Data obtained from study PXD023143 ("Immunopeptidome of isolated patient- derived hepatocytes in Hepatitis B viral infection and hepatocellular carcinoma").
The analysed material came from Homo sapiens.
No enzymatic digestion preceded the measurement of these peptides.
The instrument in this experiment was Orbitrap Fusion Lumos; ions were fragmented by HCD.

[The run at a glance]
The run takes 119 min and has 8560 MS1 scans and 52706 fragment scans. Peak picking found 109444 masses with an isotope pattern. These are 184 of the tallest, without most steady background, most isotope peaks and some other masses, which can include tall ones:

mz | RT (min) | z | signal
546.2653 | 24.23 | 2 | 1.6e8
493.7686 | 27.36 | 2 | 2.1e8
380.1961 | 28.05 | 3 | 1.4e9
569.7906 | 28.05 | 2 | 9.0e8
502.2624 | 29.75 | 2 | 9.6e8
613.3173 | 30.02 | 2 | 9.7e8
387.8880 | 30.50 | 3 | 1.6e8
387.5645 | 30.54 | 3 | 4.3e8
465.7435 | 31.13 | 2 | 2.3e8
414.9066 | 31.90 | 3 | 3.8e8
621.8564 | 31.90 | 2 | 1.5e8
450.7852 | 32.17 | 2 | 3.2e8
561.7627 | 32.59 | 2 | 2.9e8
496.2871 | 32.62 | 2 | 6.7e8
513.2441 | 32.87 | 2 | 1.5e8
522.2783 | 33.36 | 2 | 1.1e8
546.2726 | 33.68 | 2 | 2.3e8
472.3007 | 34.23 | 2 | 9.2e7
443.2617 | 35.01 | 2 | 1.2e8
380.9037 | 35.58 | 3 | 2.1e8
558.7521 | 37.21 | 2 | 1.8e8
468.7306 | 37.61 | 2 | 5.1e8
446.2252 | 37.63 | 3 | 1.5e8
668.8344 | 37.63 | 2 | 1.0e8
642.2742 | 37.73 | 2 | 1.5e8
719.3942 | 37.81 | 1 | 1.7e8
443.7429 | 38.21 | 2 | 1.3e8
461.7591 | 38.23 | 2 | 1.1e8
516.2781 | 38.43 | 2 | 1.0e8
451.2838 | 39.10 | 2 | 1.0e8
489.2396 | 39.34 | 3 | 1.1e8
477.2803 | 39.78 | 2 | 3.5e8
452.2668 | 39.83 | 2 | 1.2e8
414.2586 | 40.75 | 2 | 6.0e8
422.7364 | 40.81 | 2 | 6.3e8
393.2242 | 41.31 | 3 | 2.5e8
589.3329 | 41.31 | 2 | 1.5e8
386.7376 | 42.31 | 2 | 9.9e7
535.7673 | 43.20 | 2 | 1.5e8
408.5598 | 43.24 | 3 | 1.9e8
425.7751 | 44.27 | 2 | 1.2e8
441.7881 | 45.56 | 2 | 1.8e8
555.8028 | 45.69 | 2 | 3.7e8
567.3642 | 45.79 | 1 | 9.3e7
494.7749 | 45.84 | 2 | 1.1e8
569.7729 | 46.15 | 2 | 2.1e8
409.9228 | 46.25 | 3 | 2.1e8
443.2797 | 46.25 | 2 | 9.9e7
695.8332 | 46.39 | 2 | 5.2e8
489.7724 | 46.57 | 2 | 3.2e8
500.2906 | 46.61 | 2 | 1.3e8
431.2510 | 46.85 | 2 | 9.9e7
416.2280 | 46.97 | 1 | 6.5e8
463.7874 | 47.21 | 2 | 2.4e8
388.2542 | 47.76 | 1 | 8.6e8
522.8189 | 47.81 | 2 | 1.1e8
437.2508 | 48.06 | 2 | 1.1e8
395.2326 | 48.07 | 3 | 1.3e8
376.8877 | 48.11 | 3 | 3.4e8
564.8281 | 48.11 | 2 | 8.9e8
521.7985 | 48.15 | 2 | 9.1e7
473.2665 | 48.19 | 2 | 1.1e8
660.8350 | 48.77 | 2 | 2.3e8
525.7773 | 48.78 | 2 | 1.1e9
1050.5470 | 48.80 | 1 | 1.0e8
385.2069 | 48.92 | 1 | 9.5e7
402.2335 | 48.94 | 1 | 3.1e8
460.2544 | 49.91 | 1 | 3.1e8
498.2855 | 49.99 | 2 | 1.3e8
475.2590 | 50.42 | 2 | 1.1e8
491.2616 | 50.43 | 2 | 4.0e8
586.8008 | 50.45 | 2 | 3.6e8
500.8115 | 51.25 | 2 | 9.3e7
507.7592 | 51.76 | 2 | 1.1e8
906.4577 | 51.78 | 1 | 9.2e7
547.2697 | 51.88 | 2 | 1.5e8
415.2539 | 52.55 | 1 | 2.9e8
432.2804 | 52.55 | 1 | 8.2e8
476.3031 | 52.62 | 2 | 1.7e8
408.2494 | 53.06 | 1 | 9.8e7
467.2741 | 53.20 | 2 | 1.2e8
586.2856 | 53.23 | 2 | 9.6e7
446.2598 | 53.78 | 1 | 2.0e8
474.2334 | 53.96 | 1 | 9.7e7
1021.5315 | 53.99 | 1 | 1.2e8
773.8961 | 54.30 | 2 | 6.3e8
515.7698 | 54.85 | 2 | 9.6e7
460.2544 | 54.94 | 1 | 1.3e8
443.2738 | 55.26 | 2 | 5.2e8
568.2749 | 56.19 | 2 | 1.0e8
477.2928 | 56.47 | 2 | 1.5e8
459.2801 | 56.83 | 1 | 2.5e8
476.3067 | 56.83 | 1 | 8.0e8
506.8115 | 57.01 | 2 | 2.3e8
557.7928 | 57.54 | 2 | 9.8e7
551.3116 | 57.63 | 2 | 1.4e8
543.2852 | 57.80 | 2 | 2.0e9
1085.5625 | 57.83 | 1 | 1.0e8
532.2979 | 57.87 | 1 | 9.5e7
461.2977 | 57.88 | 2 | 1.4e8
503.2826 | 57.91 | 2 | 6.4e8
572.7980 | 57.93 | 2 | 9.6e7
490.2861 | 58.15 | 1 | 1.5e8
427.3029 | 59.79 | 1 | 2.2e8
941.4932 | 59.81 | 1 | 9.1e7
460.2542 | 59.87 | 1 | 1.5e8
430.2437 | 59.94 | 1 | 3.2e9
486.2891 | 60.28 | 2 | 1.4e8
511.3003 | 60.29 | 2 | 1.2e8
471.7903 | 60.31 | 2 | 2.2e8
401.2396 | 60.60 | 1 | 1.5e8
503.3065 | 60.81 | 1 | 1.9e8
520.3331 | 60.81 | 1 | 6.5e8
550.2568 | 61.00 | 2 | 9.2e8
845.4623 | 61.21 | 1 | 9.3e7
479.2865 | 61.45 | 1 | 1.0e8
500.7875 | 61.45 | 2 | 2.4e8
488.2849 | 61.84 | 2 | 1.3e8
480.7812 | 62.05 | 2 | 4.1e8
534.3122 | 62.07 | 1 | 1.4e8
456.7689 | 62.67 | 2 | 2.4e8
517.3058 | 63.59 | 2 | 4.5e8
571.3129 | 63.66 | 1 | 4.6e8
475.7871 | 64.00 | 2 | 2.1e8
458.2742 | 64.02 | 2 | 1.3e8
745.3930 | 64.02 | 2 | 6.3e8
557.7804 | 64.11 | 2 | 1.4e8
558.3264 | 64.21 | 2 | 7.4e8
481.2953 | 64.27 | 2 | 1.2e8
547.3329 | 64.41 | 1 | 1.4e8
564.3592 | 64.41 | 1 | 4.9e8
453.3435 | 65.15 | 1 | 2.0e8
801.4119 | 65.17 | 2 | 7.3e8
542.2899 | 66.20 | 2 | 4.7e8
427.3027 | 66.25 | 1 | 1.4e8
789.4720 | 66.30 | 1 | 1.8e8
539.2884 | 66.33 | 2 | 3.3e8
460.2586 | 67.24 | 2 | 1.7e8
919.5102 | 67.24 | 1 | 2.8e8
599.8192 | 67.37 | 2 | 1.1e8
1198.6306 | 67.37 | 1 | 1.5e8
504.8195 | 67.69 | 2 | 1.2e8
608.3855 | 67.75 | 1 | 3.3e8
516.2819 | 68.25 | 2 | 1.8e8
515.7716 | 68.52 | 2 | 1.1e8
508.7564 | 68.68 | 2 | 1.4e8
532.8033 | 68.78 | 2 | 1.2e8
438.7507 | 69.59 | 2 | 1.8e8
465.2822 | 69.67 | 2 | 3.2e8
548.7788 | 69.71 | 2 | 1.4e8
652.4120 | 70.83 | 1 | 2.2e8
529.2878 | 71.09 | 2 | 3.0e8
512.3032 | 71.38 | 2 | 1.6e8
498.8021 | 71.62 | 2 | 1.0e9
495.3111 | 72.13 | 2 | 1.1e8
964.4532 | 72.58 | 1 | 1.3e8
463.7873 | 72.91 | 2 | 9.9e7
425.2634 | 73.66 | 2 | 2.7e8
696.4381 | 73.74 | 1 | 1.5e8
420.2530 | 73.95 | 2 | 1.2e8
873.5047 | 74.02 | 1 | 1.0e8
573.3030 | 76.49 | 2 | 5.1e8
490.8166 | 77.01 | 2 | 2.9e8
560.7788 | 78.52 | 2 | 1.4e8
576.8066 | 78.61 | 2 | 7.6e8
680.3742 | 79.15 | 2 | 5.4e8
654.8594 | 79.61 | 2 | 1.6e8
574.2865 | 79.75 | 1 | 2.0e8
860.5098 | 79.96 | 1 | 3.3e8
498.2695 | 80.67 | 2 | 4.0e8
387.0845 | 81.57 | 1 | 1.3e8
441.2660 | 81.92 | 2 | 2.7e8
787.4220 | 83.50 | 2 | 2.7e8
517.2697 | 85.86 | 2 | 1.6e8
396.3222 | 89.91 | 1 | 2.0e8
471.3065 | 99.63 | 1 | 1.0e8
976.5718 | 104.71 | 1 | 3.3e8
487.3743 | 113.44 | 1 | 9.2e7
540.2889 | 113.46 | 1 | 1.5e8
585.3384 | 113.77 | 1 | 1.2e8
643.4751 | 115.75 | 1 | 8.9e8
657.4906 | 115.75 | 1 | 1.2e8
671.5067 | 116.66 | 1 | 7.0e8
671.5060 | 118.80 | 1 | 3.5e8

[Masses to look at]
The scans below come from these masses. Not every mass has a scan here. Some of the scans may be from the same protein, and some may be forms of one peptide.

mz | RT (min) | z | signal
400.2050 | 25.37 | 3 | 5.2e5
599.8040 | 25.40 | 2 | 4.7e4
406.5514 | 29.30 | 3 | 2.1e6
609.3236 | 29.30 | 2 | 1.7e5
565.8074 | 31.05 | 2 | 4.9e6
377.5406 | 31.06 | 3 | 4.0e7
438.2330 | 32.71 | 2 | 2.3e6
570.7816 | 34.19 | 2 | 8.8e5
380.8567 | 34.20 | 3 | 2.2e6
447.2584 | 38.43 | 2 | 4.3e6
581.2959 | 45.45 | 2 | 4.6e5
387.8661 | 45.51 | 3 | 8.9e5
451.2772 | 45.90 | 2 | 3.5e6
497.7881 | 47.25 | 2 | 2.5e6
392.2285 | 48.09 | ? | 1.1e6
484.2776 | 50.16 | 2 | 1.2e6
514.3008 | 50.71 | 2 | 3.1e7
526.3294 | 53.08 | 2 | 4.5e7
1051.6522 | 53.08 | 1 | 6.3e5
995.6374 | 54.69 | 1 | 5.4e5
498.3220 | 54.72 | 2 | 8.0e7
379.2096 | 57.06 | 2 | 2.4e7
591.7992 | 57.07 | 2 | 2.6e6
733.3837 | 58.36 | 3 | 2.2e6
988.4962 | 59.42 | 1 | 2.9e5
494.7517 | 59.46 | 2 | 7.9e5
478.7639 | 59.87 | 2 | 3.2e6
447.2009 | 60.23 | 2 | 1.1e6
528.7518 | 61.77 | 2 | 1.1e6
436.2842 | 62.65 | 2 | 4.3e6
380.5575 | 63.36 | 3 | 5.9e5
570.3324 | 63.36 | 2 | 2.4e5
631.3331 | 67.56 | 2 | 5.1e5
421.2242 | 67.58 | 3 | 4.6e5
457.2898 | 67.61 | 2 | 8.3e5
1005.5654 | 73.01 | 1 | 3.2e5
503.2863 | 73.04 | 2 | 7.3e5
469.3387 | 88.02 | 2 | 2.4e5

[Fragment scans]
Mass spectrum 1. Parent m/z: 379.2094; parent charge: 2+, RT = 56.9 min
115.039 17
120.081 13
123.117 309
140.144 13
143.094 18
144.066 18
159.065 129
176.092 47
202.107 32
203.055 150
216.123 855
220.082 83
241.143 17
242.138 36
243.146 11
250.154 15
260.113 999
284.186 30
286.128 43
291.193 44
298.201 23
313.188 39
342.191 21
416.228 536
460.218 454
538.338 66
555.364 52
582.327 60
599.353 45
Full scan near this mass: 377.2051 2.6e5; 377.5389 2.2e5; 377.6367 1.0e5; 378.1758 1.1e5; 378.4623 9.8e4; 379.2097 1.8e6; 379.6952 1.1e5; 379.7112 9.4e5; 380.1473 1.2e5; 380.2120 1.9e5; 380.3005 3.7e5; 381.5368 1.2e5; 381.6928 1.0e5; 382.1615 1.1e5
Identified fragments: no assignments
Peptide call: unknown

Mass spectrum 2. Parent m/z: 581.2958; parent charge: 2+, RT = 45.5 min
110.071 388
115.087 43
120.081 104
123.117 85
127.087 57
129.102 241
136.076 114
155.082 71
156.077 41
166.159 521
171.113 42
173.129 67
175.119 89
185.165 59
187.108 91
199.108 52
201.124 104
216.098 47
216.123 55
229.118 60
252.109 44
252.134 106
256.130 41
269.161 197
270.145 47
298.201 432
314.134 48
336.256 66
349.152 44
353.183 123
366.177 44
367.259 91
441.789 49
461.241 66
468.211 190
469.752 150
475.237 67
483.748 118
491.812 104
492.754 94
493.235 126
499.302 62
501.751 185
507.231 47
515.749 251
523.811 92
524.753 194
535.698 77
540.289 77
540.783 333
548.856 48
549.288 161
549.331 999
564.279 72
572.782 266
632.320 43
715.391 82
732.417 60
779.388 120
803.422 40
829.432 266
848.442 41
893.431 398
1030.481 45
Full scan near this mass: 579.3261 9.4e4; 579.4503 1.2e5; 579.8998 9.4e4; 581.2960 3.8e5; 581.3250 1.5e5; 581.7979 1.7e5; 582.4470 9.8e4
Identified fragments:
- y2 +HI, 269.161
- b2 +SQ, 216.098
- b5 +RM(+15.99)L, 632.320
- b6 +F, 779.388
- b7 +N, 893.431
- b8 +H, 1030.481
- b8++, 515.749
- y3-NH3, 366.177
- b6-CH4SO, 715.391
- b7-CH4SO, 829.432
- b8-NH3++, 507.231
- parent-NH3++, 572.782
- H immonium, 110.071
- F immonium, 120.081
Peptide call: SQRM(+15.99)LFNHI
Chance of being right: 99%

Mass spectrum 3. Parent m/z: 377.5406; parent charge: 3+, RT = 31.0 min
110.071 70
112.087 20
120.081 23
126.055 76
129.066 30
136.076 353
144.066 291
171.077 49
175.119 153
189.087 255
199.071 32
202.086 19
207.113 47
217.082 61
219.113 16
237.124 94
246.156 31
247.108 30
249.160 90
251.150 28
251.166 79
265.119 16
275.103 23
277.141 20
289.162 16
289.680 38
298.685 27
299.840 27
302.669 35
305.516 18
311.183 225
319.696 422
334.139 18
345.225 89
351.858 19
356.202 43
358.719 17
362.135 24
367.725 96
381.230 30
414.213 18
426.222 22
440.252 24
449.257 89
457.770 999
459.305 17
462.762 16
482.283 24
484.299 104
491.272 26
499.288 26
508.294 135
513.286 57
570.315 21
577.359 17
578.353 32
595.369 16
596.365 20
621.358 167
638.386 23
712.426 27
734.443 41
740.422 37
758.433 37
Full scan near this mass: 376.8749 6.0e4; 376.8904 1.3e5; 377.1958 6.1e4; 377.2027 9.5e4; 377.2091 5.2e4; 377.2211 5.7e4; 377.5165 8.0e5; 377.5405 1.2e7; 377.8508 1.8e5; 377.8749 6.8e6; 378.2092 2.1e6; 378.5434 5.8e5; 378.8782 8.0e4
Identified fragments:
- y1 +R, 175.119
- y2 +A, 246.156
- y3 +V, 345.225
- y4++ +R, 251.166
- y5 +H, 638.386
- y5++, 319.696
- y7++ +YL, 457.770
- y7+++, 305.516
- y8++ +T, 508.294
- b2 +DT, 217.082
- y4-NH3, 484.299
- y5-NH3, 621.358
- y5-NH3++, 311.183
- y6-NH3, 734.443
- y6-NH3++, 367.725
- y7-NH3++, 449.257
- y8-H2O++, 499.288
- b2-H2O, 199.071
- b3-H2O, 362.135
- a2, 189.087
- int(TY-CO), 237.124
- int(TY-H2O), 247.108
- int(LH), 251.150
- int(TY), 265.119
- int(YLH), 414.213
- int(YLHR), 570.315
- H immonium, 110.071
- R-NH3 immonium, 112.087
- Y immonium, 136.076
Peptide call: DTYLHRVAR
Chance of being right: 99%

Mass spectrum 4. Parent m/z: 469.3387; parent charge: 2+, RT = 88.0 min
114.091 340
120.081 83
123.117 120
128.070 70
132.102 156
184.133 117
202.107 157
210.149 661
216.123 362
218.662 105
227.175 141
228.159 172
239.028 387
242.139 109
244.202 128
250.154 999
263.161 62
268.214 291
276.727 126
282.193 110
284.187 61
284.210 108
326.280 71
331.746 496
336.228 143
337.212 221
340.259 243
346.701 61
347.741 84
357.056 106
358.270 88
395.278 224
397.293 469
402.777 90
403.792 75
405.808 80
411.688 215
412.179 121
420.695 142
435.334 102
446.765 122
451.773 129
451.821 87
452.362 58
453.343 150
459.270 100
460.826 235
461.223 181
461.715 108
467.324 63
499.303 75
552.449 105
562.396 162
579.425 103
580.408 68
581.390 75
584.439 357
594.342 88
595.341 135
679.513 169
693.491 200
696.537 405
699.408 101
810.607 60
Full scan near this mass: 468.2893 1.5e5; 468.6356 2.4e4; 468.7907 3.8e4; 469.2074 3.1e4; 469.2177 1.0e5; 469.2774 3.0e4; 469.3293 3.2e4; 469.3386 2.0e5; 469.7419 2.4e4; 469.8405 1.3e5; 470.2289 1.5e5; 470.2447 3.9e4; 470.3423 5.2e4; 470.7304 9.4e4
Identified fragments:
- y1 +I, 132.102
- y3 +IL, 358.270
- b5, 580.408
- b6 +I, 693.491
- b5-H2O, 562.396
- a1, 114.091
- a2, 227.175
- a3, 340.259
- parent-NH3++, 460.826
Peptide call: (+42.01)-VLLLVILI
Chance of being right: 15%
Runners-up: (+42.01)-VLLLVLIL (confidence 15%); (+42.01)-VIILVIIL (confidence 15%); (+42.01)-VLLLVILL (confidence 15%)
Leucine and isoleucine cannot be told apart here.

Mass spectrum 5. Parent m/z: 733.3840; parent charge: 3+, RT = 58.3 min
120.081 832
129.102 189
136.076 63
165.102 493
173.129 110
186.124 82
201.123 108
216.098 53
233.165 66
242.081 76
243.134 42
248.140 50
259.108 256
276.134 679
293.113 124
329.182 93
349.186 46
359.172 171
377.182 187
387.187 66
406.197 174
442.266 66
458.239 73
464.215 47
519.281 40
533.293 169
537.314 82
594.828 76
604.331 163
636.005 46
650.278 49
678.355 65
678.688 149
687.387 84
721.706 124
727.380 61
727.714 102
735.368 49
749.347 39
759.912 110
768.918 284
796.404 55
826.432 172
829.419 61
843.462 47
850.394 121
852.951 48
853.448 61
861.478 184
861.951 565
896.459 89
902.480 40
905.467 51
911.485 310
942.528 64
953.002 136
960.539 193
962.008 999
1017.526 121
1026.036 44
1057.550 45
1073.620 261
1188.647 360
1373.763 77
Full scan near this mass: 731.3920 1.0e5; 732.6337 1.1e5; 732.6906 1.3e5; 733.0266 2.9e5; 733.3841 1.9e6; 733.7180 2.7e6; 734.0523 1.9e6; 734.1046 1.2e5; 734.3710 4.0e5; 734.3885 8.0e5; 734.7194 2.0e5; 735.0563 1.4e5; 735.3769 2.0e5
Identified fragments:
- y10, 1188.647
- y10++, 594.828
- y12 +GK, 1373.763
- y12++, 687.387
- y13++ +Y, 768.918
- y15++ +KG, 861.478
- b2 +(-17.03)-QF, 259.108
- y13-H2O++, 759.912
- b2-NH3, 242.081
- parent-H2O+++, 727.380
- parent-NH3+++, 727.714
- F immonium, 120.081
- Y immonium, 136.076
Peptide call: (-17.03)-QFFAKGYGKNNEPLRGYIL
Chance of being right: 65%

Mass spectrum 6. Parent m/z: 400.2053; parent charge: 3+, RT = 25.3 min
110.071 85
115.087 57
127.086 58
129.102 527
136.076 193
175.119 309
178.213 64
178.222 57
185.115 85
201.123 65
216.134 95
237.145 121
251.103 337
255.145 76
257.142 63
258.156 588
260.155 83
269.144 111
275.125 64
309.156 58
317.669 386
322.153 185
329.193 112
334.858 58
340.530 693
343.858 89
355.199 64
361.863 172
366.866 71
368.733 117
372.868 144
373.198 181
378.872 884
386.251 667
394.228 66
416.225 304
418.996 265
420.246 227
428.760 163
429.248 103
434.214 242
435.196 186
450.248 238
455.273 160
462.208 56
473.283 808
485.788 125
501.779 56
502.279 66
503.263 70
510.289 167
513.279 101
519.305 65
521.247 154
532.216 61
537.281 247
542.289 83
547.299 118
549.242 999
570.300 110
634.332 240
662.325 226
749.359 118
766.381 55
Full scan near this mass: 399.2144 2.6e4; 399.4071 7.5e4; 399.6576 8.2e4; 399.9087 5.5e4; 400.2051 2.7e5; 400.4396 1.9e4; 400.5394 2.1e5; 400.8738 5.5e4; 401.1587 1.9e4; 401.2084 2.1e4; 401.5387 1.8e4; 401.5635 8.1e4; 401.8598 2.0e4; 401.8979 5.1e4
Identified fragments:
- y1 +R, 175.119
- y2 +M(+15.99), 322.153
- y3 +K, 450.248
- y4 +S, 537.281
- y4++, 269.144
- y8++, 542.289
- y8+++, 361.863
- b3 +DYR, 435.196
- b4 +N, 549.242
- b4++, 275.125
- b5 +L, 662.325
- b6 +S, 749.359
- y2-CH4SO, 258.156
- y3-CH4SO, 386.251
- y4-CH4SO, 473.283
- y4-CH4SO++, 237.145
- y8-CH4SO++, 510.289
- b4-NH3, 532.216
- a2, 251.103
- a4, 521.247
- a5, 634.332
- parent-CH4SO+++, 378.872
- int(YRN), 434.214
- int(YRNL), 547.299
- Y immonium, 136.076
Peptide call: DYRNLSKM(+15.99)R
Chance of being right: 99%

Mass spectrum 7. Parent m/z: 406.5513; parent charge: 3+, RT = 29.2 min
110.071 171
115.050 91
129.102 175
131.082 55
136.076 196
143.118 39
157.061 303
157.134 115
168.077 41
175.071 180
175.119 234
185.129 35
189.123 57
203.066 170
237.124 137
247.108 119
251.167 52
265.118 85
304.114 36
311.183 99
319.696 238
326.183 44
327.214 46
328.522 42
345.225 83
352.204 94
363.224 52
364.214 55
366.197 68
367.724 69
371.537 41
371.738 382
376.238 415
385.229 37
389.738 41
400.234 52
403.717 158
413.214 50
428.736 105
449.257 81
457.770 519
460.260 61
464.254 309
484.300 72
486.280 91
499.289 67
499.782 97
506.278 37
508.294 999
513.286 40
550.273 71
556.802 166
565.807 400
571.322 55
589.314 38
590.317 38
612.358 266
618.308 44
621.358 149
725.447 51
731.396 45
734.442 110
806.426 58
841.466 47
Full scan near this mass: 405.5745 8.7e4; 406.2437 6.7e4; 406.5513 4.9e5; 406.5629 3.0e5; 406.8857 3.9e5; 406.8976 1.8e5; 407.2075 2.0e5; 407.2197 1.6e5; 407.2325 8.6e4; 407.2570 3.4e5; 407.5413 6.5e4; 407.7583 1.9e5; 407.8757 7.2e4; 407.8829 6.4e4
Relative to scan 3, the neutral mass is about 87.03 Da heavier. Recurring here: that scan's y1, y3, y4++, y5++, y7++ and y8++. Shifted by that mass: scan 3's b2 to 304.114 (b3 here).
Identified fragments:
- y1 +R, 175.119
- y3 +VA, 345.225
- y4++ +R, 251.167
- y5++ +H, 319.696
- y6++ +L, 376.238
- y7++ +Y, 457.770
- y8++ +T, 508.294
- y9++ +D, 565.807
- b2 +SD, 203.066
- b3 +T, 304.114
- y3-H2O, 327.214
- y4-NH3, 484.300
- y5-NH3, 621.358
- y5-NH3++, 311.183
- y6-NH3, 734.442
- y6-NH3++, 367.724
- y7-NH3++, 449.257
- y8-H2O++, 499.289
- y8-NH3++, 499.782
- y9-H2O++, 556.802
- a2, 175.071
- int(TY-CO), 237.124
- int(TY-H2O), 247.108
- int(TY), 265.118
- H immonium, 110.071
- Y immonium, 136.076
Peptide call: SDTYLHRVAR
Chance of being right: 99%

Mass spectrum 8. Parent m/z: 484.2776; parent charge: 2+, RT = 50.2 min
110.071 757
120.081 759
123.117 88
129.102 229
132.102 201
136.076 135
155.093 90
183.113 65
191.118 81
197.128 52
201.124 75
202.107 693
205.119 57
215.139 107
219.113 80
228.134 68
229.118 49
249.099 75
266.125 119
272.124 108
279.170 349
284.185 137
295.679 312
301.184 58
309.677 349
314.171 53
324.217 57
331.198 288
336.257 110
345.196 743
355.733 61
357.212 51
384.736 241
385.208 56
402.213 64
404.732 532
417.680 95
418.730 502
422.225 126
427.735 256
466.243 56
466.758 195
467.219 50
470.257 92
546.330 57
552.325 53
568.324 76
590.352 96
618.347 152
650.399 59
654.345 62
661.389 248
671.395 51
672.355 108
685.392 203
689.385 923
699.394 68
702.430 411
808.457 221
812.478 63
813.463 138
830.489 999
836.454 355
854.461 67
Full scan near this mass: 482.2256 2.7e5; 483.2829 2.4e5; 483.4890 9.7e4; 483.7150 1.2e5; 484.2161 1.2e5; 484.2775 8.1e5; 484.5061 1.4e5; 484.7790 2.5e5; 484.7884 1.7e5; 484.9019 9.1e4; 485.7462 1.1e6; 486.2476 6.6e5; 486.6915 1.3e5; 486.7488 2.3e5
Identified fragments:
- y1 +L, 132.102
- y2 +F, 279.170
- y5 +PVA, 546.330
- y6 +R, 702.430
- y7 +Q, 830.489
- b2 +HQ, 266.125
- b3 +R, 422.225
- b5 +PV, 618.347
- b5++, 309.677
- b6 +A, 689.385
- b6++, 345.196
- b7 +F, 836.454
- b7++, 418.730
- y7-NH3, 813.463
- b2-NH3, 249.099
- b6-NH3, 672.355
- a5, 590.352
- a6, 661.389
- a7, 808.457
- int(AF-CO), 191.118
- int(PV), 197.128
- int(AF), 219.113
- H immonium, 110.071
- F immonium, 120.081
Peptide call: HQRPVAFL
Chance of being right: 99%

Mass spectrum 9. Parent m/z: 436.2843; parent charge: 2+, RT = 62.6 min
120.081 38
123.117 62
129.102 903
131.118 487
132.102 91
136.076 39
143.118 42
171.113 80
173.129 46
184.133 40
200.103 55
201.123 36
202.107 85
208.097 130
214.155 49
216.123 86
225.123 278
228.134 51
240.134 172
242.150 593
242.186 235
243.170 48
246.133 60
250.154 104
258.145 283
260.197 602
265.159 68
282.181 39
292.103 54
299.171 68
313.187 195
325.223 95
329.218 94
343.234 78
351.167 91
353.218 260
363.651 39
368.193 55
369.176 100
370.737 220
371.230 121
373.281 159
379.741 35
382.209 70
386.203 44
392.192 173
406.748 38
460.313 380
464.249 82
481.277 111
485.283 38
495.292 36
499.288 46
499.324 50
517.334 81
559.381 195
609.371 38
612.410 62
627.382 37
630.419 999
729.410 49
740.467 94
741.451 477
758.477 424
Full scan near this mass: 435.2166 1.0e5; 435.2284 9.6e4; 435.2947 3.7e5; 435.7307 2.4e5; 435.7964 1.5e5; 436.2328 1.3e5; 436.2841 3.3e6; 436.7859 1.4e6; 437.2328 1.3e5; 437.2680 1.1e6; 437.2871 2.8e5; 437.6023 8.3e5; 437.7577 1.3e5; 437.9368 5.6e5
Identified fragments:
- y1 +I, 132.102
- y2 +K, 260.197
- y3 +L, 373.281
- y4 +S, 460.313
- y5 +V, 559.381
- y6 +A, 630.419
- y7 +Q, 758.477
- y7++, 379.741
- b2 +IQ, 242.150
- b3 +A, 313.187
- b5 +VS, 499.288
- b7 +LK, 740.467
- b7++, 370.737
- y2-H2O, 242.186
- y2-NH3, 243.170
- y6-H2O, 612.410
- y7-NH3, 741.451
- y7-NH3++, 371.230
- b2-NH3, 225.123
- b5-H2O, 481.277
- a2, 214.155
- int(AV-CO), 143.118
- int(AV), 171.113
- int(SL-CO), 173.129
- int(QA), 200.103
- int(SL), 201.123
- int(AVS-H2O), 240.134
- int(AVS), 258.145
- int(QAV), 299.171
- int(SLK), 329.218
- int(QAVS), 386.203
Peptide call: IQAVSLKI
Chance of being right: 99%

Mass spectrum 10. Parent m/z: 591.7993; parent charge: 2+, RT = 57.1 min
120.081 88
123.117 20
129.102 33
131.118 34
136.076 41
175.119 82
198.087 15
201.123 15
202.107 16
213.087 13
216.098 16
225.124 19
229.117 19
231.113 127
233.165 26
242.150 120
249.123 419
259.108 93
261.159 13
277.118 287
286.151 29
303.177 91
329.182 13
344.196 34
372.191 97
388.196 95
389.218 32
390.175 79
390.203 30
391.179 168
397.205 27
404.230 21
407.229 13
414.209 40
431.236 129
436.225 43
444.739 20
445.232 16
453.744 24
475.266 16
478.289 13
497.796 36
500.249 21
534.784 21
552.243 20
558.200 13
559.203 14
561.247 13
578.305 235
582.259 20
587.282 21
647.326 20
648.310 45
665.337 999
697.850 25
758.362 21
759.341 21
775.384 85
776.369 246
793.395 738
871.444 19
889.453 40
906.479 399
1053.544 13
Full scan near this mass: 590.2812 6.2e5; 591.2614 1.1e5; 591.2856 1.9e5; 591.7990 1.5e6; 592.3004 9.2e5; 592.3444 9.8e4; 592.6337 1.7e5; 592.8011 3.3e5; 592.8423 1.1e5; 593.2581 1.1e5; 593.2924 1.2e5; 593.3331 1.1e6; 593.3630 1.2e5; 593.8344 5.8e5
Identified fragments:
- y1 +R, 175.119
- y2 +Q, 303.177
- y3 +Q, 431.236
- y4 +F, 578.305
- y5 +S, 665.337
- y6 +Q, 793.395
- y6++, 397.205
- y7 +L, 906.479
- y7++, 453.744
- y8 +F, 1053.544
- b2 +EF, 277.118
- b3 +L, 390.203
- y2-NH3, 286.151
- y3-NH3, 414.209
- y5-H2O, 647.326
- y5-NH3, 648.310
- y6-H2O, 775.384
- y6-NH3, 776.369
- y6-H2O++, 388.196
- y7-NH3, 889.453
- y7-H2O++, 444.739
- y7-NH3++, 445.232
- b2-H2O, 259.108
- b3-H2O, 372.191
- b4-H2O, 500.249
- b5-H2O, 587.282
- a2, 249.123
- int(QS-H2O), 198.087
- int(QS), 216.098
- int(FL-CO), 233.165
- int(LQ), 242.150
- int(FL), 261.159
- int(LQS), 329.182
- int(FLQ), 389.218
- F immonium, 120.081
Peptide call: EFLQSFQQR
Chance of being right: 99%

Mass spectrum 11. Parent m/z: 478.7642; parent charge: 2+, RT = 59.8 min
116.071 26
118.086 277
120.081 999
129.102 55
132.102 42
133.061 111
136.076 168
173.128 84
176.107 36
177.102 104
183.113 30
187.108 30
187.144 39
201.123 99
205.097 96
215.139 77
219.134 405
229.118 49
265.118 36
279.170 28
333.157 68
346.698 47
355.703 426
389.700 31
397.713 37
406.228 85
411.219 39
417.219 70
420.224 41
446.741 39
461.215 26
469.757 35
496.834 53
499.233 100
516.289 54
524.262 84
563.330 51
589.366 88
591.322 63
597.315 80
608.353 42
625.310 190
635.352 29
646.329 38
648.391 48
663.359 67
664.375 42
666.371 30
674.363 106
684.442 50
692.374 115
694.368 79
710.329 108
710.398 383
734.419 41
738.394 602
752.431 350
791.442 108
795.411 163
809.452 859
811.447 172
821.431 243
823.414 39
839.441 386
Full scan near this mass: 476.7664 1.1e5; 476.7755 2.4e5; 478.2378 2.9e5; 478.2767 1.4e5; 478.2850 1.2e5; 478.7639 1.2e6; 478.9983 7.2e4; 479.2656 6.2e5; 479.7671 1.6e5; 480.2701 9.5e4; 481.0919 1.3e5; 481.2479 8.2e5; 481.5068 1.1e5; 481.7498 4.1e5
Identified fragments:
- y1 +V, 118.086
- y2 +T, 219.134
- y5 +RTL, 589.366
- y6 +Y, 752.431
- y7 +G, 809.452
- b2 +FG, 205.097
- b4 +YR, 524.262
- b5 +T, 625.310
- b6 +L, 738.394
- b7 +T, 839.441
- b7++, 420.224
- y2-H2O, 201.123
- y6-H2O, 734.419
- y7-H2O, 791.442
- b7-H2O, 821.431
- b7-H2O++, 411.219
- a2, 177.102
- a5, 597.315
- a6, 710.398
- a7, 811.447
- parent-H2O++, 469.757
- int(TL-CO), 187.144
- int(TL), 215.139
- F immonium, 120.081
- Y immonium, 136.076
Peptide call: FGYRTLTV
Chance of being right: 99%

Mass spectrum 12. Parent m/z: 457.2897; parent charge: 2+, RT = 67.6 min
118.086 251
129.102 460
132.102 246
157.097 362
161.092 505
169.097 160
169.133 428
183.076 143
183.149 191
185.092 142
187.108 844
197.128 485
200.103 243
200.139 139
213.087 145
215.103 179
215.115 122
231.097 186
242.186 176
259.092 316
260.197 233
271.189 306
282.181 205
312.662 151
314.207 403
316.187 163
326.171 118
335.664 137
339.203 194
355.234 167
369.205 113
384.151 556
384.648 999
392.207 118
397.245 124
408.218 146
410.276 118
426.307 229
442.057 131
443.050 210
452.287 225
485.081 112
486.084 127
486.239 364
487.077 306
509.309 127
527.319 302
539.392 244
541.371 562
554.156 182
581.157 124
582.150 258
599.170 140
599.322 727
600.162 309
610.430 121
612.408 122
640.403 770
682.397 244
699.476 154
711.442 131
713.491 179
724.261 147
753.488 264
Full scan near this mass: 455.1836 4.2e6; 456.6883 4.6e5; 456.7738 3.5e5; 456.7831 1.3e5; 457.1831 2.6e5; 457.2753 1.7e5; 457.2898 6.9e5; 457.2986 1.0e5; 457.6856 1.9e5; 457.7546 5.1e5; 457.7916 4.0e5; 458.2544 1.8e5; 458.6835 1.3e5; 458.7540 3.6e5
Identified fragments:
- y2 +AA, 161.092
- y7, 699.476
- b2 +DV, 215.103
- b5 +AKI, 527.319
- b6 +L, 640.403
- b7 +I, 753.488
- b5-H2O, 509.309
- a2, 187.108
- a6, 612.408
Peptide call: DVAKILIAA
Chance of being right: 65%

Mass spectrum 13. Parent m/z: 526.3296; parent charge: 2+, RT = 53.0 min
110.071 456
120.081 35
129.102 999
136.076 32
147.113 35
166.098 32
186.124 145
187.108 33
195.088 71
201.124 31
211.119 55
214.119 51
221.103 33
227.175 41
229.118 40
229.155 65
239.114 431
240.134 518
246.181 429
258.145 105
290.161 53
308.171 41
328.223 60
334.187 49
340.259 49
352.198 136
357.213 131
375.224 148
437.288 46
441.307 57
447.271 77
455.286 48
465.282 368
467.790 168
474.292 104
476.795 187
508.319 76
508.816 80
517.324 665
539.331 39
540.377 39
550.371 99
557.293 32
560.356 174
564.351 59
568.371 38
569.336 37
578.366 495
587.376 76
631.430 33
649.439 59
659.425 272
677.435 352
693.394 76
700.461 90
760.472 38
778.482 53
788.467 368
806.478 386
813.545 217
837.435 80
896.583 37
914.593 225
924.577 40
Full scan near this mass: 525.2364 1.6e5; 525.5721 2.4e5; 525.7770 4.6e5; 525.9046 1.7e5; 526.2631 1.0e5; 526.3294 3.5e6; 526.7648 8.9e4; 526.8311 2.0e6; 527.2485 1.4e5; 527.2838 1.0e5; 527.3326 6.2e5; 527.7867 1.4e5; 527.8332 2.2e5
Identified fragments:
- y2 +KV, 246.181
- y3 +E, 375.224
- y4 +V, 474.292
- y5 +I, 587.376
- y6 +L, 700.461
- y7 +I, 813.545
- y8 +T, 914.593
- b2 +HT, 239.114
- b3 +I, 352.198
- b4 +L, 465.282
- b5 +I, 578.366
- b6 +V, 677.435
- b7 +E, 806.478
- b8++ +K, 467.790
- y2-NH3, 229.155
- y3-H2O, 357.213
- y8-H2O, 896.583
- b2-H2O, 221.103
- b3-H2O, 334.187
- b4-H2O, 447.271
- b5-H2O, 560.356
- b6-H2O, 659.425
- b7-H2O, 788.467
- a2, 211.119
- a4, 437.288
- a5, 550.371
- a6, 649.439
- a7, 778.482
- parent-H2O++, 517.324
- int(VE-CO), 201.124
- int(IL), 227.175
- int(VE), 229.118
- int(EK-H2O), 240.134
- int(EK), 258.145
- int(TIL), 328.223
- int(ILI), 340.259
- int(TILI), 441.307
- int(LIVE), 455.286
- H immonium, 110.071
Peptide call: HTILIVEKV
Chance of being right: 99%

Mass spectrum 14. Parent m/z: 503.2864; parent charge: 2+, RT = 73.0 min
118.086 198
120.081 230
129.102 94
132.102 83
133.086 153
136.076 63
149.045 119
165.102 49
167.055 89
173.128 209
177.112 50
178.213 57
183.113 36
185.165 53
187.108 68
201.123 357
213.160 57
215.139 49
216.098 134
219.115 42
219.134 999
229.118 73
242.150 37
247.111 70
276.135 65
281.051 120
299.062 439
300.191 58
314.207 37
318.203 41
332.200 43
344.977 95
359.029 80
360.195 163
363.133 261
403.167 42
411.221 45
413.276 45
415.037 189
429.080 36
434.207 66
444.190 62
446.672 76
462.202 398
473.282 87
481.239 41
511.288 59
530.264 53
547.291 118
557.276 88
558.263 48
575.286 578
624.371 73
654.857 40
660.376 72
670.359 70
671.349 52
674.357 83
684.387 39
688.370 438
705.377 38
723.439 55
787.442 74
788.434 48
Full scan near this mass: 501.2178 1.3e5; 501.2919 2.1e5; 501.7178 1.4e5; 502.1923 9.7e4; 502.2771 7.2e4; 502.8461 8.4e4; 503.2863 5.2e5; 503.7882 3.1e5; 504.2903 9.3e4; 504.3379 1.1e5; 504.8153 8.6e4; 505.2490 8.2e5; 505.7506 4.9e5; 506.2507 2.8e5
Identified fragments:
- y1 +V, 118.086
- y2 +T, 219.134
- y3 +V, 318.203
- b2 +SQ, 216.098
- b3 +M(+15.99), 363.133
- b4 +V, 462.202
- b5 +I, 575.286
- b6 +I, 688.370
- b7 +V, 787.442
- y2-H2O, 201.123
- y3-H2O, 300.191
- y4-H2O, 413.276
- b4-H2O, 444.190
- b5-CH4SO, 511.288
- b5-H2O, 557.276
- b5-NH3, 558.263
- b6-CH4SO, 624.371
- b6-H2O, 670.359
- b6-NH3, 671.349
- b7-CH4SO, 723.439
- a4, 434.207
- a5, 547.291
- a6, 660.376
- int(VI-CO), 185.165
- int(VI), 213.160
- int(M(+15.99)V-CO), 219.115
- int(M(+15.99)V), 247.111
- int(IVT), 314.207
- int(M(+15.99)VI), 360.195
- int(M(+15.99)VII), 473.282
Peptide call: SQM(+15.99)VIIVTV
Chance of being right: 99%

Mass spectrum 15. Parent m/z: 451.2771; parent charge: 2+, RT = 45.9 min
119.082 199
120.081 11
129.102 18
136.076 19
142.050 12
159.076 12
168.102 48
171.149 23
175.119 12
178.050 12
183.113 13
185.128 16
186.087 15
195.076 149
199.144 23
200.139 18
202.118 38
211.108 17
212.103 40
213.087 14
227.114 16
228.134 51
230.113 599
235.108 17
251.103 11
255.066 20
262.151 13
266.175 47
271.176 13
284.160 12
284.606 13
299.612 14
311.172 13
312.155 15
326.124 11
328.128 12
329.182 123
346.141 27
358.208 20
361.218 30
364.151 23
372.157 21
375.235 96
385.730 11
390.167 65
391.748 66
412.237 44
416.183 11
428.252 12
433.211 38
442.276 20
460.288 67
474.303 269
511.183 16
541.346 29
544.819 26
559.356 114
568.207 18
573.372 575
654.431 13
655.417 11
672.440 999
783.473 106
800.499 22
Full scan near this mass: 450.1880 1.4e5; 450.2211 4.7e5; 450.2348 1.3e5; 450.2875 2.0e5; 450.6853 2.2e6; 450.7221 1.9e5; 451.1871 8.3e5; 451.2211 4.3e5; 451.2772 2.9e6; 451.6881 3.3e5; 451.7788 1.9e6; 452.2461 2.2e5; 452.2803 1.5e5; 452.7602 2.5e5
Identified fragments:
- y3 +SRI, 375.235
- y4 +V, 474.303
- y5 +V, 573.372
- y6 +V, 672.440
- y7 +Q, 800.499
- b2 +TQ, 230.113
- b3 +V, 329.182
- b4 +V, 428.252
- b7++ +VSR, 385.730
- y2-NH3, 271.176
- y3-NH3, 358.208
- y6-H2O, 654.431
- y6-NH3, 655.417
- y7-NH3, 783.473
- y7-H2O++, 391.748
- b2-H2O, 212.103
- b2-NH3, 213.087
- b3-H2O, 311.172
- b3-NH3, 312.155
- a2, 202.118
- parent-H2O++, 442.276
- int(VV-CO), 171.149
- int(VV), 199.144
- int(QV-CO), 200.139
- int(QV), 228.134
Peptide call: TQVVVSRI
Chance of being right: 99%

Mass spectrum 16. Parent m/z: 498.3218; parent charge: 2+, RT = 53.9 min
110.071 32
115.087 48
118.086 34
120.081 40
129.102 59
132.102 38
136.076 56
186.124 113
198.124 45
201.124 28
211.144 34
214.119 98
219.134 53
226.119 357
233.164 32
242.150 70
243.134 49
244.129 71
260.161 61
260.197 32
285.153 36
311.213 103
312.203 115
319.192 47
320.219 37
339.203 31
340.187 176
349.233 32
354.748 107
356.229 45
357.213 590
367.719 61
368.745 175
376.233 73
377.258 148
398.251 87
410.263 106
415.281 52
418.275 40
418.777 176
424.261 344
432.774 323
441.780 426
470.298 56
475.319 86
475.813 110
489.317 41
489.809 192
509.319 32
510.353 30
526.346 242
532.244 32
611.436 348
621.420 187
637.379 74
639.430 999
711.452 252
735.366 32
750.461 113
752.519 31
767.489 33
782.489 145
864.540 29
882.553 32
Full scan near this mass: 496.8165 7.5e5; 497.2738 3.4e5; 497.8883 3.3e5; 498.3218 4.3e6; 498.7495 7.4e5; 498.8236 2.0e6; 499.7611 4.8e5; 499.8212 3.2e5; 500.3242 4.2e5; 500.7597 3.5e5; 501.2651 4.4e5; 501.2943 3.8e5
Identified fragments:
- y1 +I, 132.102
- y2 +Q, 260.161
- y3 +P, 357.213
- y4 +L, 470.298
- b3 +RQL, 398.251
- b4 +K, 526.346
- b5 +L, 639.430
- b5++, 320.219
- b6++ +P, 368.745
- b7 +Q, 864.540
- b7++, 432.774
- y2-H2O, 242.150
- y2-NH3, 243.134
- y3-H2O, 339.203
- y3-NH3, 340.187
- b4-NH3, 509.319
- b5-H2O, 621.420
- b5-H2O++, 311.213
- b7-NH3++, 424.261
- a5, 611.436
- parent-H2O++, 489.317
- parent-NH3++, 489.809
- int(PQ-CO), 198.124
- int(LP), 211.144
- int(PQ), 226.119
Peptide call: RQLKLPQI
Chance of being right: 98%

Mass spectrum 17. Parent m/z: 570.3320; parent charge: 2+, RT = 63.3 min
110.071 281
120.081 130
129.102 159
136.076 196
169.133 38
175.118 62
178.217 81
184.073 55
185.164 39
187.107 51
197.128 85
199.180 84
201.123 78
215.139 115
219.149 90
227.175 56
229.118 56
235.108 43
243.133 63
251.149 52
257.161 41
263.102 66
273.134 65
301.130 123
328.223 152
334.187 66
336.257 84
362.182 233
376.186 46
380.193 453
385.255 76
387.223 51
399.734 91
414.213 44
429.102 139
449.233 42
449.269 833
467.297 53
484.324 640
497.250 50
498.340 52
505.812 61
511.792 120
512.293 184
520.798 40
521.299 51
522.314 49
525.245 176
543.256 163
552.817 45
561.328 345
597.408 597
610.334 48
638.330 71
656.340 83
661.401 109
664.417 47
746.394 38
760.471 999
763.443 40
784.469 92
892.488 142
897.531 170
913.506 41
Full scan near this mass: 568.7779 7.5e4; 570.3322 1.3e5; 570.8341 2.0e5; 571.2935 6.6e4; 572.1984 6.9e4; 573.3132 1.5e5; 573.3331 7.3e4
Identified fragments:
- y4, 484.324
- y5 +I, 597.408
- y6 +Y, 760.471
- y7 +H, 897.531
- y7++, 449.269
- y8++ +L, 505.812
- b2 +EL, 243.133
- b3 +H, 380.193
- b4 +Y, 543.256
- b5 +I, 656.340
- b8++ +PIR, 511.792
- y2-NH3, 257.161
- y4-NH3, 467.297
- b3-H2O, 362.182
- b4-H2O, 525.245
- b5-H2O, 638.330
- a2, 215.139
- parent-H2O++, 561.328
- int(LH), 251.149
- int(HY-CO), 273.134
- int(HY), 301.130
- int(LHY), 414.213
- H immonium, 110.071
- Y immonium, 136.076
Peptide call: ELHYIPIRV
Chance of being right: 99%

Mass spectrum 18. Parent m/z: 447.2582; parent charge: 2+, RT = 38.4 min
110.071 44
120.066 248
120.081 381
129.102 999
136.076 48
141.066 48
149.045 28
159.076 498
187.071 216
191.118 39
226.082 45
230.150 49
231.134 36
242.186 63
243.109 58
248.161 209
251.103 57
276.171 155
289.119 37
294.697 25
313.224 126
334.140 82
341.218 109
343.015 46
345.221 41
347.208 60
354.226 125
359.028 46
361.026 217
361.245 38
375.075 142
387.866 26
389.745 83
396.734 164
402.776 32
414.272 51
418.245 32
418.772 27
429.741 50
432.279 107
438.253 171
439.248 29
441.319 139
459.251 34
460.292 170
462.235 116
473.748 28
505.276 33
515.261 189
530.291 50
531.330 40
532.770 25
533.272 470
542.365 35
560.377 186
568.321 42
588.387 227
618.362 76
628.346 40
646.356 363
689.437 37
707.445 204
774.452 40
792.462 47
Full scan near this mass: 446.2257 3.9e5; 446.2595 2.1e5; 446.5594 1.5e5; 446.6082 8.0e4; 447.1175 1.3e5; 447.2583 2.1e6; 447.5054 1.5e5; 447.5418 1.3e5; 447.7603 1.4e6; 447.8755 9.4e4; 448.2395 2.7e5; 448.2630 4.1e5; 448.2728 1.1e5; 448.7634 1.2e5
Identified fragments:
- y1 +T, 120.066
- y2 +K, 248.161
- y3 +I, 361.245
- y4 +A, 432.279
- y5 +K, 560.377
- y6 +F, 707.445
- y6++, 354.226
- y7++ +A, 389.745
- b2 +DA, 187.071
- b3 +F, 334.140
- b4 +K, 462.235
- b5 +A, 533.272
- b6 +I, 646.356
- b7 +K, 774.452
- y2-H2O, 230.150
- y2-NH3, 231.134
- y4-H2O, 414.272
- y5-H2O, 542.365
- y6-H2O, 689.437
- y6-H2O++, 345.221
- b5-H2O, 515.261
- b6-H2O, 628.346
- a2, 159.076
- a5, 505.276
- a6, 618.362
- parent-H2O++, 438.253
- int(IK), 242.186
- int(FK), 276.171
- int(KAI), 313.224
- int(AFK), 347.208
- int(AFKA), 418.245
- int(KAIK), 441.319
- int(FKAI), 460.292
- F immonium, 120.081
Peptide call: DAFKAIKT
Chance of being right: 99%

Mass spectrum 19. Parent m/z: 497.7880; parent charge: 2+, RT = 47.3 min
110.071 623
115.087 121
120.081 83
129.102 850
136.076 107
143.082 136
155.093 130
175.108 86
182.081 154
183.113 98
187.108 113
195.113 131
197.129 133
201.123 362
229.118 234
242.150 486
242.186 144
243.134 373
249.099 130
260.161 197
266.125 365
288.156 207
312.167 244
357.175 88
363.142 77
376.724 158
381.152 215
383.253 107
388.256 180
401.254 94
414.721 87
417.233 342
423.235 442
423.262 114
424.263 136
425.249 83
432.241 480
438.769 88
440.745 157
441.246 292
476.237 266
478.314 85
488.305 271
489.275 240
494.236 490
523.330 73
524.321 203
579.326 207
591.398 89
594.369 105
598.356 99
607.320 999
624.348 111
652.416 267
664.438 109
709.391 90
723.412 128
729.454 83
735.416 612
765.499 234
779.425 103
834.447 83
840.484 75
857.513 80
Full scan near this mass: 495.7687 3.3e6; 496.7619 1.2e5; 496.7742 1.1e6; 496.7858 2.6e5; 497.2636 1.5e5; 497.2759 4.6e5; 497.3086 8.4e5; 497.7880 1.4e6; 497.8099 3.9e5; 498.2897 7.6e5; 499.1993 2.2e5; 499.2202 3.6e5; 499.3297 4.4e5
Identified fragments:
- y2 +QI, 260.161
- y3 +K, 388.256
- y6 +DLL, 729.454
- y7 +Q, 857.513
- b2 +HQ, 266.125
- b3 +D, 381.152
- b4 +L, 494.236
- b5 +L, 607.320
- b6 +K, 735.416
- b7++ +Q, 432.241
- y2-H2O, 242.150
- y2-NH3, 243.134
- y7-NH3, 840.484
- b2-NH3, 249.099
- b3-H2O, 363.142
- b7-H2O++, 423.235
- a5, 579.326
- parent-NH3++, 489.275
- int(DL-CO), 201.123
- int(DL), 229.118
- int(LK), 242.186
- int(QDL), 357.175
- H immonium, 110.071
Peptide call: HQDLLKQI
Chance of being right: 99%

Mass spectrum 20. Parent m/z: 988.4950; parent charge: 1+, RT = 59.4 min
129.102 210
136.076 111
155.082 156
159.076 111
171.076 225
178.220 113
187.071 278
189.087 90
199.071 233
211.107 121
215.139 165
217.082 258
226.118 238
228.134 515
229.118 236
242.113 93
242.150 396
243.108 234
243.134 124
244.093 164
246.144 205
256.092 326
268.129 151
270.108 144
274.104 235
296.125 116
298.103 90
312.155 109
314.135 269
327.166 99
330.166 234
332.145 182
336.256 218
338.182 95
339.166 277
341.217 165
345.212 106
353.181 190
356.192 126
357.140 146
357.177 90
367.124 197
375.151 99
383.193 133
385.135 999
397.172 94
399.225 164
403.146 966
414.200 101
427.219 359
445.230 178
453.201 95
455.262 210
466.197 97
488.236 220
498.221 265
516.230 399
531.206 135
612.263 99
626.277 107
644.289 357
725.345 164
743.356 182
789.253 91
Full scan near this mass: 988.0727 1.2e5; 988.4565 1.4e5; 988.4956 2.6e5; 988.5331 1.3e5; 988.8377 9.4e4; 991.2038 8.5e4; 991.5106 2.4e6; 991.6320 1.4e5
Identified fragments:
- y2 +QV, 246.144
- y3 +V, 345.212
- b2 +DA, 187.071
- b3 +S, 274.104
- b4 +E, 403.146
- b5 +I, 516.230
- b6 +Q, 644.289
- b7 +V, 743.356
- y2-H2O, 228.134
- y4-H2O, 455.262
- b4-H2O, 385.135
- b5-H2O, 498.221
- b6-H2O, 626.277
- b7-H2O, 725.345
- a2, 159.076
- a4, 375.151
- a5, 488.236
- int(SEI-H2O), 312.155
- int(SEI), 330.166
- int(IQV), 341.217
- int(QVQ), 356.192
Peptide call: DASEIQVQV
Chance of being right: 99%

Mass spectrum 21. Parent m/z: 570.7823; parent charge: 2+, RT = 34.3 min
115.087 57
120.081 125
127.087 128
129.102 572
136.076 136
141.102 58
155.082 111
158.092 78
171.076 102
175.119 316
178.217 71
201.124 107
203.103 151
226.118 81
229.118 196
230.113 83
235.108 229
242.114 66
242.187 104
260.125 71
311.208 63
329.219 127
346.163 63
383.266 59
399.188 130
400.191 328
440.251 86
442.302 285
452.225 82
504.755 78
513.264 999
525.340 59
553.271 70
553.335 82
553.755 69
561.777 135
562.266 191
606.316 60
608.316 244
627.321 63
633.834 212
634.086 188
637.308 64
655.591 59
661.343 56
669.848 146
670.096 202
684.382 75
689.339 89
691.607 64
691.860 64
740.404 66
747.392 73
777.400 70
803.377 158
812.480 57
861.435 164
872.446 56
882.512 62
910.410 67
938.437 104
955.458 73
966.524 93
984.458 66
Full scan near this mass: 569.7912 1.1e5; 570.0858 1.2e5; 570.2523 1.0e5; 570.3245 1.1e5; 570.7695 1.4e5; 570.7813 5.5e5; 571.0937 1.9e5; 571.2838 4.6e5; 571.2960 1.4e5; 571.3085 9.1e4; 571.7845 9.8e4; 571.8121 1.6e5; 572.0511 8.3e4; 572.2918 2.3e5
Identified fragments:
- y1 +R, 175.119
- y3 +NY, 452.225
- y5 +GV, 608.316
- y8++ +FNR, 513.264
- b6, 689.339
- b7 +N, 803.377
- y1-NH3, 158.092
- y6-NH3, 747.392
- y7-NH3, 861.435
- y8-NH3++, 504.755
- a2, 235.108
- a6, 661.343
- parent-H2O++, 561.777
- parent-NH3++, 562.266
- F immonium, 120.081
- Y immonium, 136.076
Peptide call: DFNRGVNYR
Chance of being right: 99%

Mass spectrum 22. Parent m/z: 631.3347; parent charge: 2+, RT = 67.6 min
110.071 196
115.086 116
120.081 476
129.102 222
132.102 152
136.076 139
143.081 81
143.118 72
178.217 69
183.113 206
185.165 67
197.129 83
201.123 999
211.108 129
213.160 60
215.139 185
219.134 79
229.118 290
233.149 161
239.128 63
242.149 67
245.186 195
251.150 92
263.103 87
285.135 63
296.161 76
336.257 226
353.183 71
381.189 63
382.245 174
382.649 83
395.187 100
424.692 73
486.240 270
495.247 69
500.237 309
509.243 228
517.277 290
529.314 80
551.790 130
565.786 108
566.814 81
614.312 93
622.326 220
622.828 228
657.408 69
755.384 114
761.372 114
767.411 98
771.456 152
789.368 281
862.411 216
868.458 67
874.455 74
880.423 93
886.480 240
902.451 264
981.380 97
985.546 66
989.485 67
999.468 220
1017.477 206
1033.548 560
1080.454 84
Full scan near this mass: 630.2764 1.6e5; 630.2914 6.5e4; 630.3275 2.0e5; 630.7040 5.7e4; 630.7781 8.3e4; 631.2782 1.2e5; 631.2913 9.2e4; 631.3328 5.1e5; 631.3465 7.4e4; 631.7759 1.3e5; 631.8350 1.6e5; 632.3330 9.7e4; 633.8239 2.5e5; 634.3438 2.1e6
Identified fragments:
- y1 +I, 132.102
- y2 +I, 245.186
- y3 +H, 382.245
- y4 +F, 529.314
- y5 +K, 657.408
- y6 +N, 771.456
- y7 +D, 886.480
- y8 +F, 1033.548
- y8++, 517.277
- y9++ +V, 566.814
- b2 +EV, 229.118
- b7, 880.423
- b8 +H, 1017.477
- b8++, 509.243
- b9++ +I, 565.786
- b2-H2O, 211.108
- b7-H2O, 862.411
- b8-H2O, 999.468
- b8-H2O++, 500.237
- a2, 201.123
- a8, 989.485
- parent-H2O++, 622.326
- int(HI), 251.150
- int(FD), 263.103
- int(FH), 285.135
- H immonium, 110.071
- F immonium, 120.081
- parent-H2O++ isotope, 622.828
Peptide call: EVFDNKFHII
Chance of being right: 99%

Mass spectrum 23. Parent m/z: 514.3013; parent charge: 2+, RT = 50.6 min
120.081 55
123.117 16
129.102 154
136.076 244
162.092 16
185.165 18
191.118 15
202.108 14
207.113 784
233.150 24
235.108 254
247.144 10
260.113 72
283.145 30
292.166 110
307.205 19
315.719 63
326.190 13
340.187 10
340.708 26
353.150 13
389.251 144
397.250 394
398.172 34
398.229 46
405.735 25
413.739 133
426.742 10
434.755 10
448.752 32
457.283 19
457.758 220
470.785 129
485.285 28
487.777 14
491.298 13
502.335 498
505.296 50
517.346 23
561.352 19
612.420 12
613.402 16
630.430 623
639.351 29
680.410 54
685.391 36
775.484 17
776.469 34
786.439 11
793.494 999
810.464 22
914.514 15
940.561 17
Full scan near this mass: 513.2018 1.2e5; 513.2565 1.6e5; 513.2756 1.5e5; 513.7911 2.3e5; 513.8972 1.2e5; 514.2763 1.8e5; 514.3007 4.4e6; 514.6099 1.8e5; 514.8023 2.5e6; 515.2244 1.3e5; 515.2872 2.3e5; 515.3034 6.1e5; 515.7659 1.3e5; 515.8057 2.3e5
Identified fragments:
- y2 +TI, 233.150
- y3 +R, 389.251
- y4 +I, 502.335
- y5 +K, 630.430
- y5++, 315.719
- y6 +Y, 793.494
- y6++, 397.250
- y7 +F, 940.561
- y7++, 470.785
- b2 +SF, 235.108
- b3 +Y, 398.172
- b5 +KI, 639.351
- b6++ +R, 398.229
- b7++ +T, 448.752
- y5-H2O, 612.420
- y5-NH3, 613.402
- y5-NH3++, 307.205
- y6-H2O, 775.484
- y6-NH3, 776.469
- a2, 207.113
- parent-H2O++, 505.296
- int(YK), 292.166
- int(YKIR), 561.352
- F immonium, 120.081
- Y immonium, 136.076
Peptide call: SFYKIRTI
Chance of being right: 99%

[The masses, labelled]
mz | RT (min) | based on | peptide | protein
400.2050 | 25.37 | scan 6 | DYRNLSKM(+15.99)R | DOCK4
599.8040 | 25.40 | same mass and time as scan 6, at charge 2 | DYRNLSKM(+15.99)R | DOCK4
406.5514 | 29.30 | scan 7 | SDTYLHRVAR | DDX39A (or a close relative)
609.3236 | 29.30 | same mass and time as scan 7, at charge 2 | SDTYLHRVAR | DDX39A (or a close relative)
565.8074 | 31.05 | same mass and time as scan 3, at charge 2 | DTYLHRVAR | DDX39A (or a close relative)
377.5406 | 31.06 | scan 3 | DTYLHRVAR | DDX39A (or a close relative)
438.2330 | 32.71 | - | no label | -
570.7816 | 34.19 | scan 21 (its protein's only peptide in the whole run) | DFNRGVNYR | DHPS (rests on one peptide)
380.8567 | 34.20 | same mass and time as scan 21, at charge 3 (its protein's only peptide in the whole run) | DFNRGVNYR | DHPS (rests on one peptide)
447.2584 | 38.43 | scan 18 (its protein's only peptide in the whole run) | DAFKAIKT | ELK3 (rests on one peptide)
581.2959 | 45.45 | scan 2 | SQRM(+15.99)LFNHI | DOCK4
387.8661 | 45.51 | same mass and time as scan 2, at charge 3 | SQRM(+15.99)LFNHI | DOCK4
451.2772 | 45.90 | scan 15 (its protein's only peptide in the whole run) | TQVVVSRI | SFXN1 (rests on one peptide)
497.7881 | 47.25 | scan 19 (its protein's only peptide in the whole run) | HQDLLKQI | SMCR8 (rests on one peptide)
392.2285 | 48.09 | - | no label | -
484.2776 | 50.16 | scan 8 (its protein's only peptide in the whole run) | HQRPVAFL | OSTC (rests on one peptide)
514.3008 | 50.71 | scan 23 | SFYKIRTI | NEK9
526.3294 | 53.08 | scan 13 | HTILIVEKV | NEK9
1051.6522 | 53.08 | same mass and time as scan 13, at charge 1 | HTILIVEKV | NEK9
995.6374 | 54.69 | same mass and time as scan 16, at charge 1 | RQLKLPQI | CHMP2A
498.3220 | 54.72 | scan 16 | RQLKLPQI | CHMP2A
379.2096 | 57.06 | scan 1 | no label | -
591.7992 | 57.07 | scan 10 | EFLQSFQQR | EXOC3L2
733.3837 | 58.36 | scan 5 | (-17.03)-QFFAKGYGKNNEPLRGYIL (uncertain) | SLC12A1, if the peptide is right
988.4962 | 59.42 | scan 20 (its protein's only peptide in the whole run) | DASEIQVQV | LIG1 (rests on one peptide)
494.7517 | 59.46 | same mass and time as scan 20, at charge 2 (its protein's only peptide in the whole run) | DASEIQVQV | LIG1 (rests on one peptide)
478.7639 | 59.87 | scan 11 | FGYRTLTV | ICAM2
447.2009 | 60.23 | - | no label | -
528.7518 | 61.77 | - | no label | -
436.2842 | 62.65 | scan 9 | IQAVSLKI | CHMP2A
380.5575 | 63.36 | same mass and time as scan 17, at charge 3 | ELHYIPIRV | NEK9
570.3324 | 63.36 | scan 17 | ELHYIPIRV | NEK9
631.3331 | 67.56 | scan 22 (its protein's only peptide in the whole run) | EVFDNKFHII | CD9 (rests on one peptide)
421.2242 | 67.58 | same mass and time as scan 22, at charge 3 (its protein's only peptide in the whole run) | EVFDNKFHII | CD9 (rests on one peptide)
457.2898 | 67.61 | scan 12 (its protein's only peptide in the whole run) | DVAKILIAA (uncertain) | ANKRD12, if the peptide is right (rests on one peptide)
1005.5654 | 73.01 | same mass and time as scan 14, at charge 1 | SQM(+15.99)VIIVTV | ICAM2
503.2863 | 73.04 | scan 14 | SQM(+15.99)VIIVTV | ICAM2
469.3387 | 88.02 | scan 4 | (+42.01)-VLLLVILI (only a guess) | SLC12A1 (or a close relative), if the peptide is right

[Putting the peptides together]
- Scans 2 and 6: 2 peptides of Dedicator of cytokinesis protein 4 (DOCK4, Q8N1I0). These scans cover residues 1288-1296 and 1734-1742 of its 1966 residues.
- Scans 3 and 7: 2 peptides of ATP-dependent RNA helicase DDX39A (DDX39A, O00148). These scans cover residues 367-376 of its 427 residues. Each could also come from a close relative.
- Scans 9 and 16: 2 peptides of Charged multivesicular body protein 2a (CHMP2A, O43633). These scans cover residues 83-90 and 115-122 of its 222 residues.
- Scans 11 and 14: 2 peptides of Intercellular adhesion molecule 2 (ICAM2, P13598). These scans cover residues 4-11 and 222-230 of its 275 residues.
- Scans 13, 17 and 23: 3 peptides of Serine/threonine-protein kinase Nek9 (NEK9, Q8TD19). These scans cover residues 49-57, 595-602 and 719-727 of its 979 residues.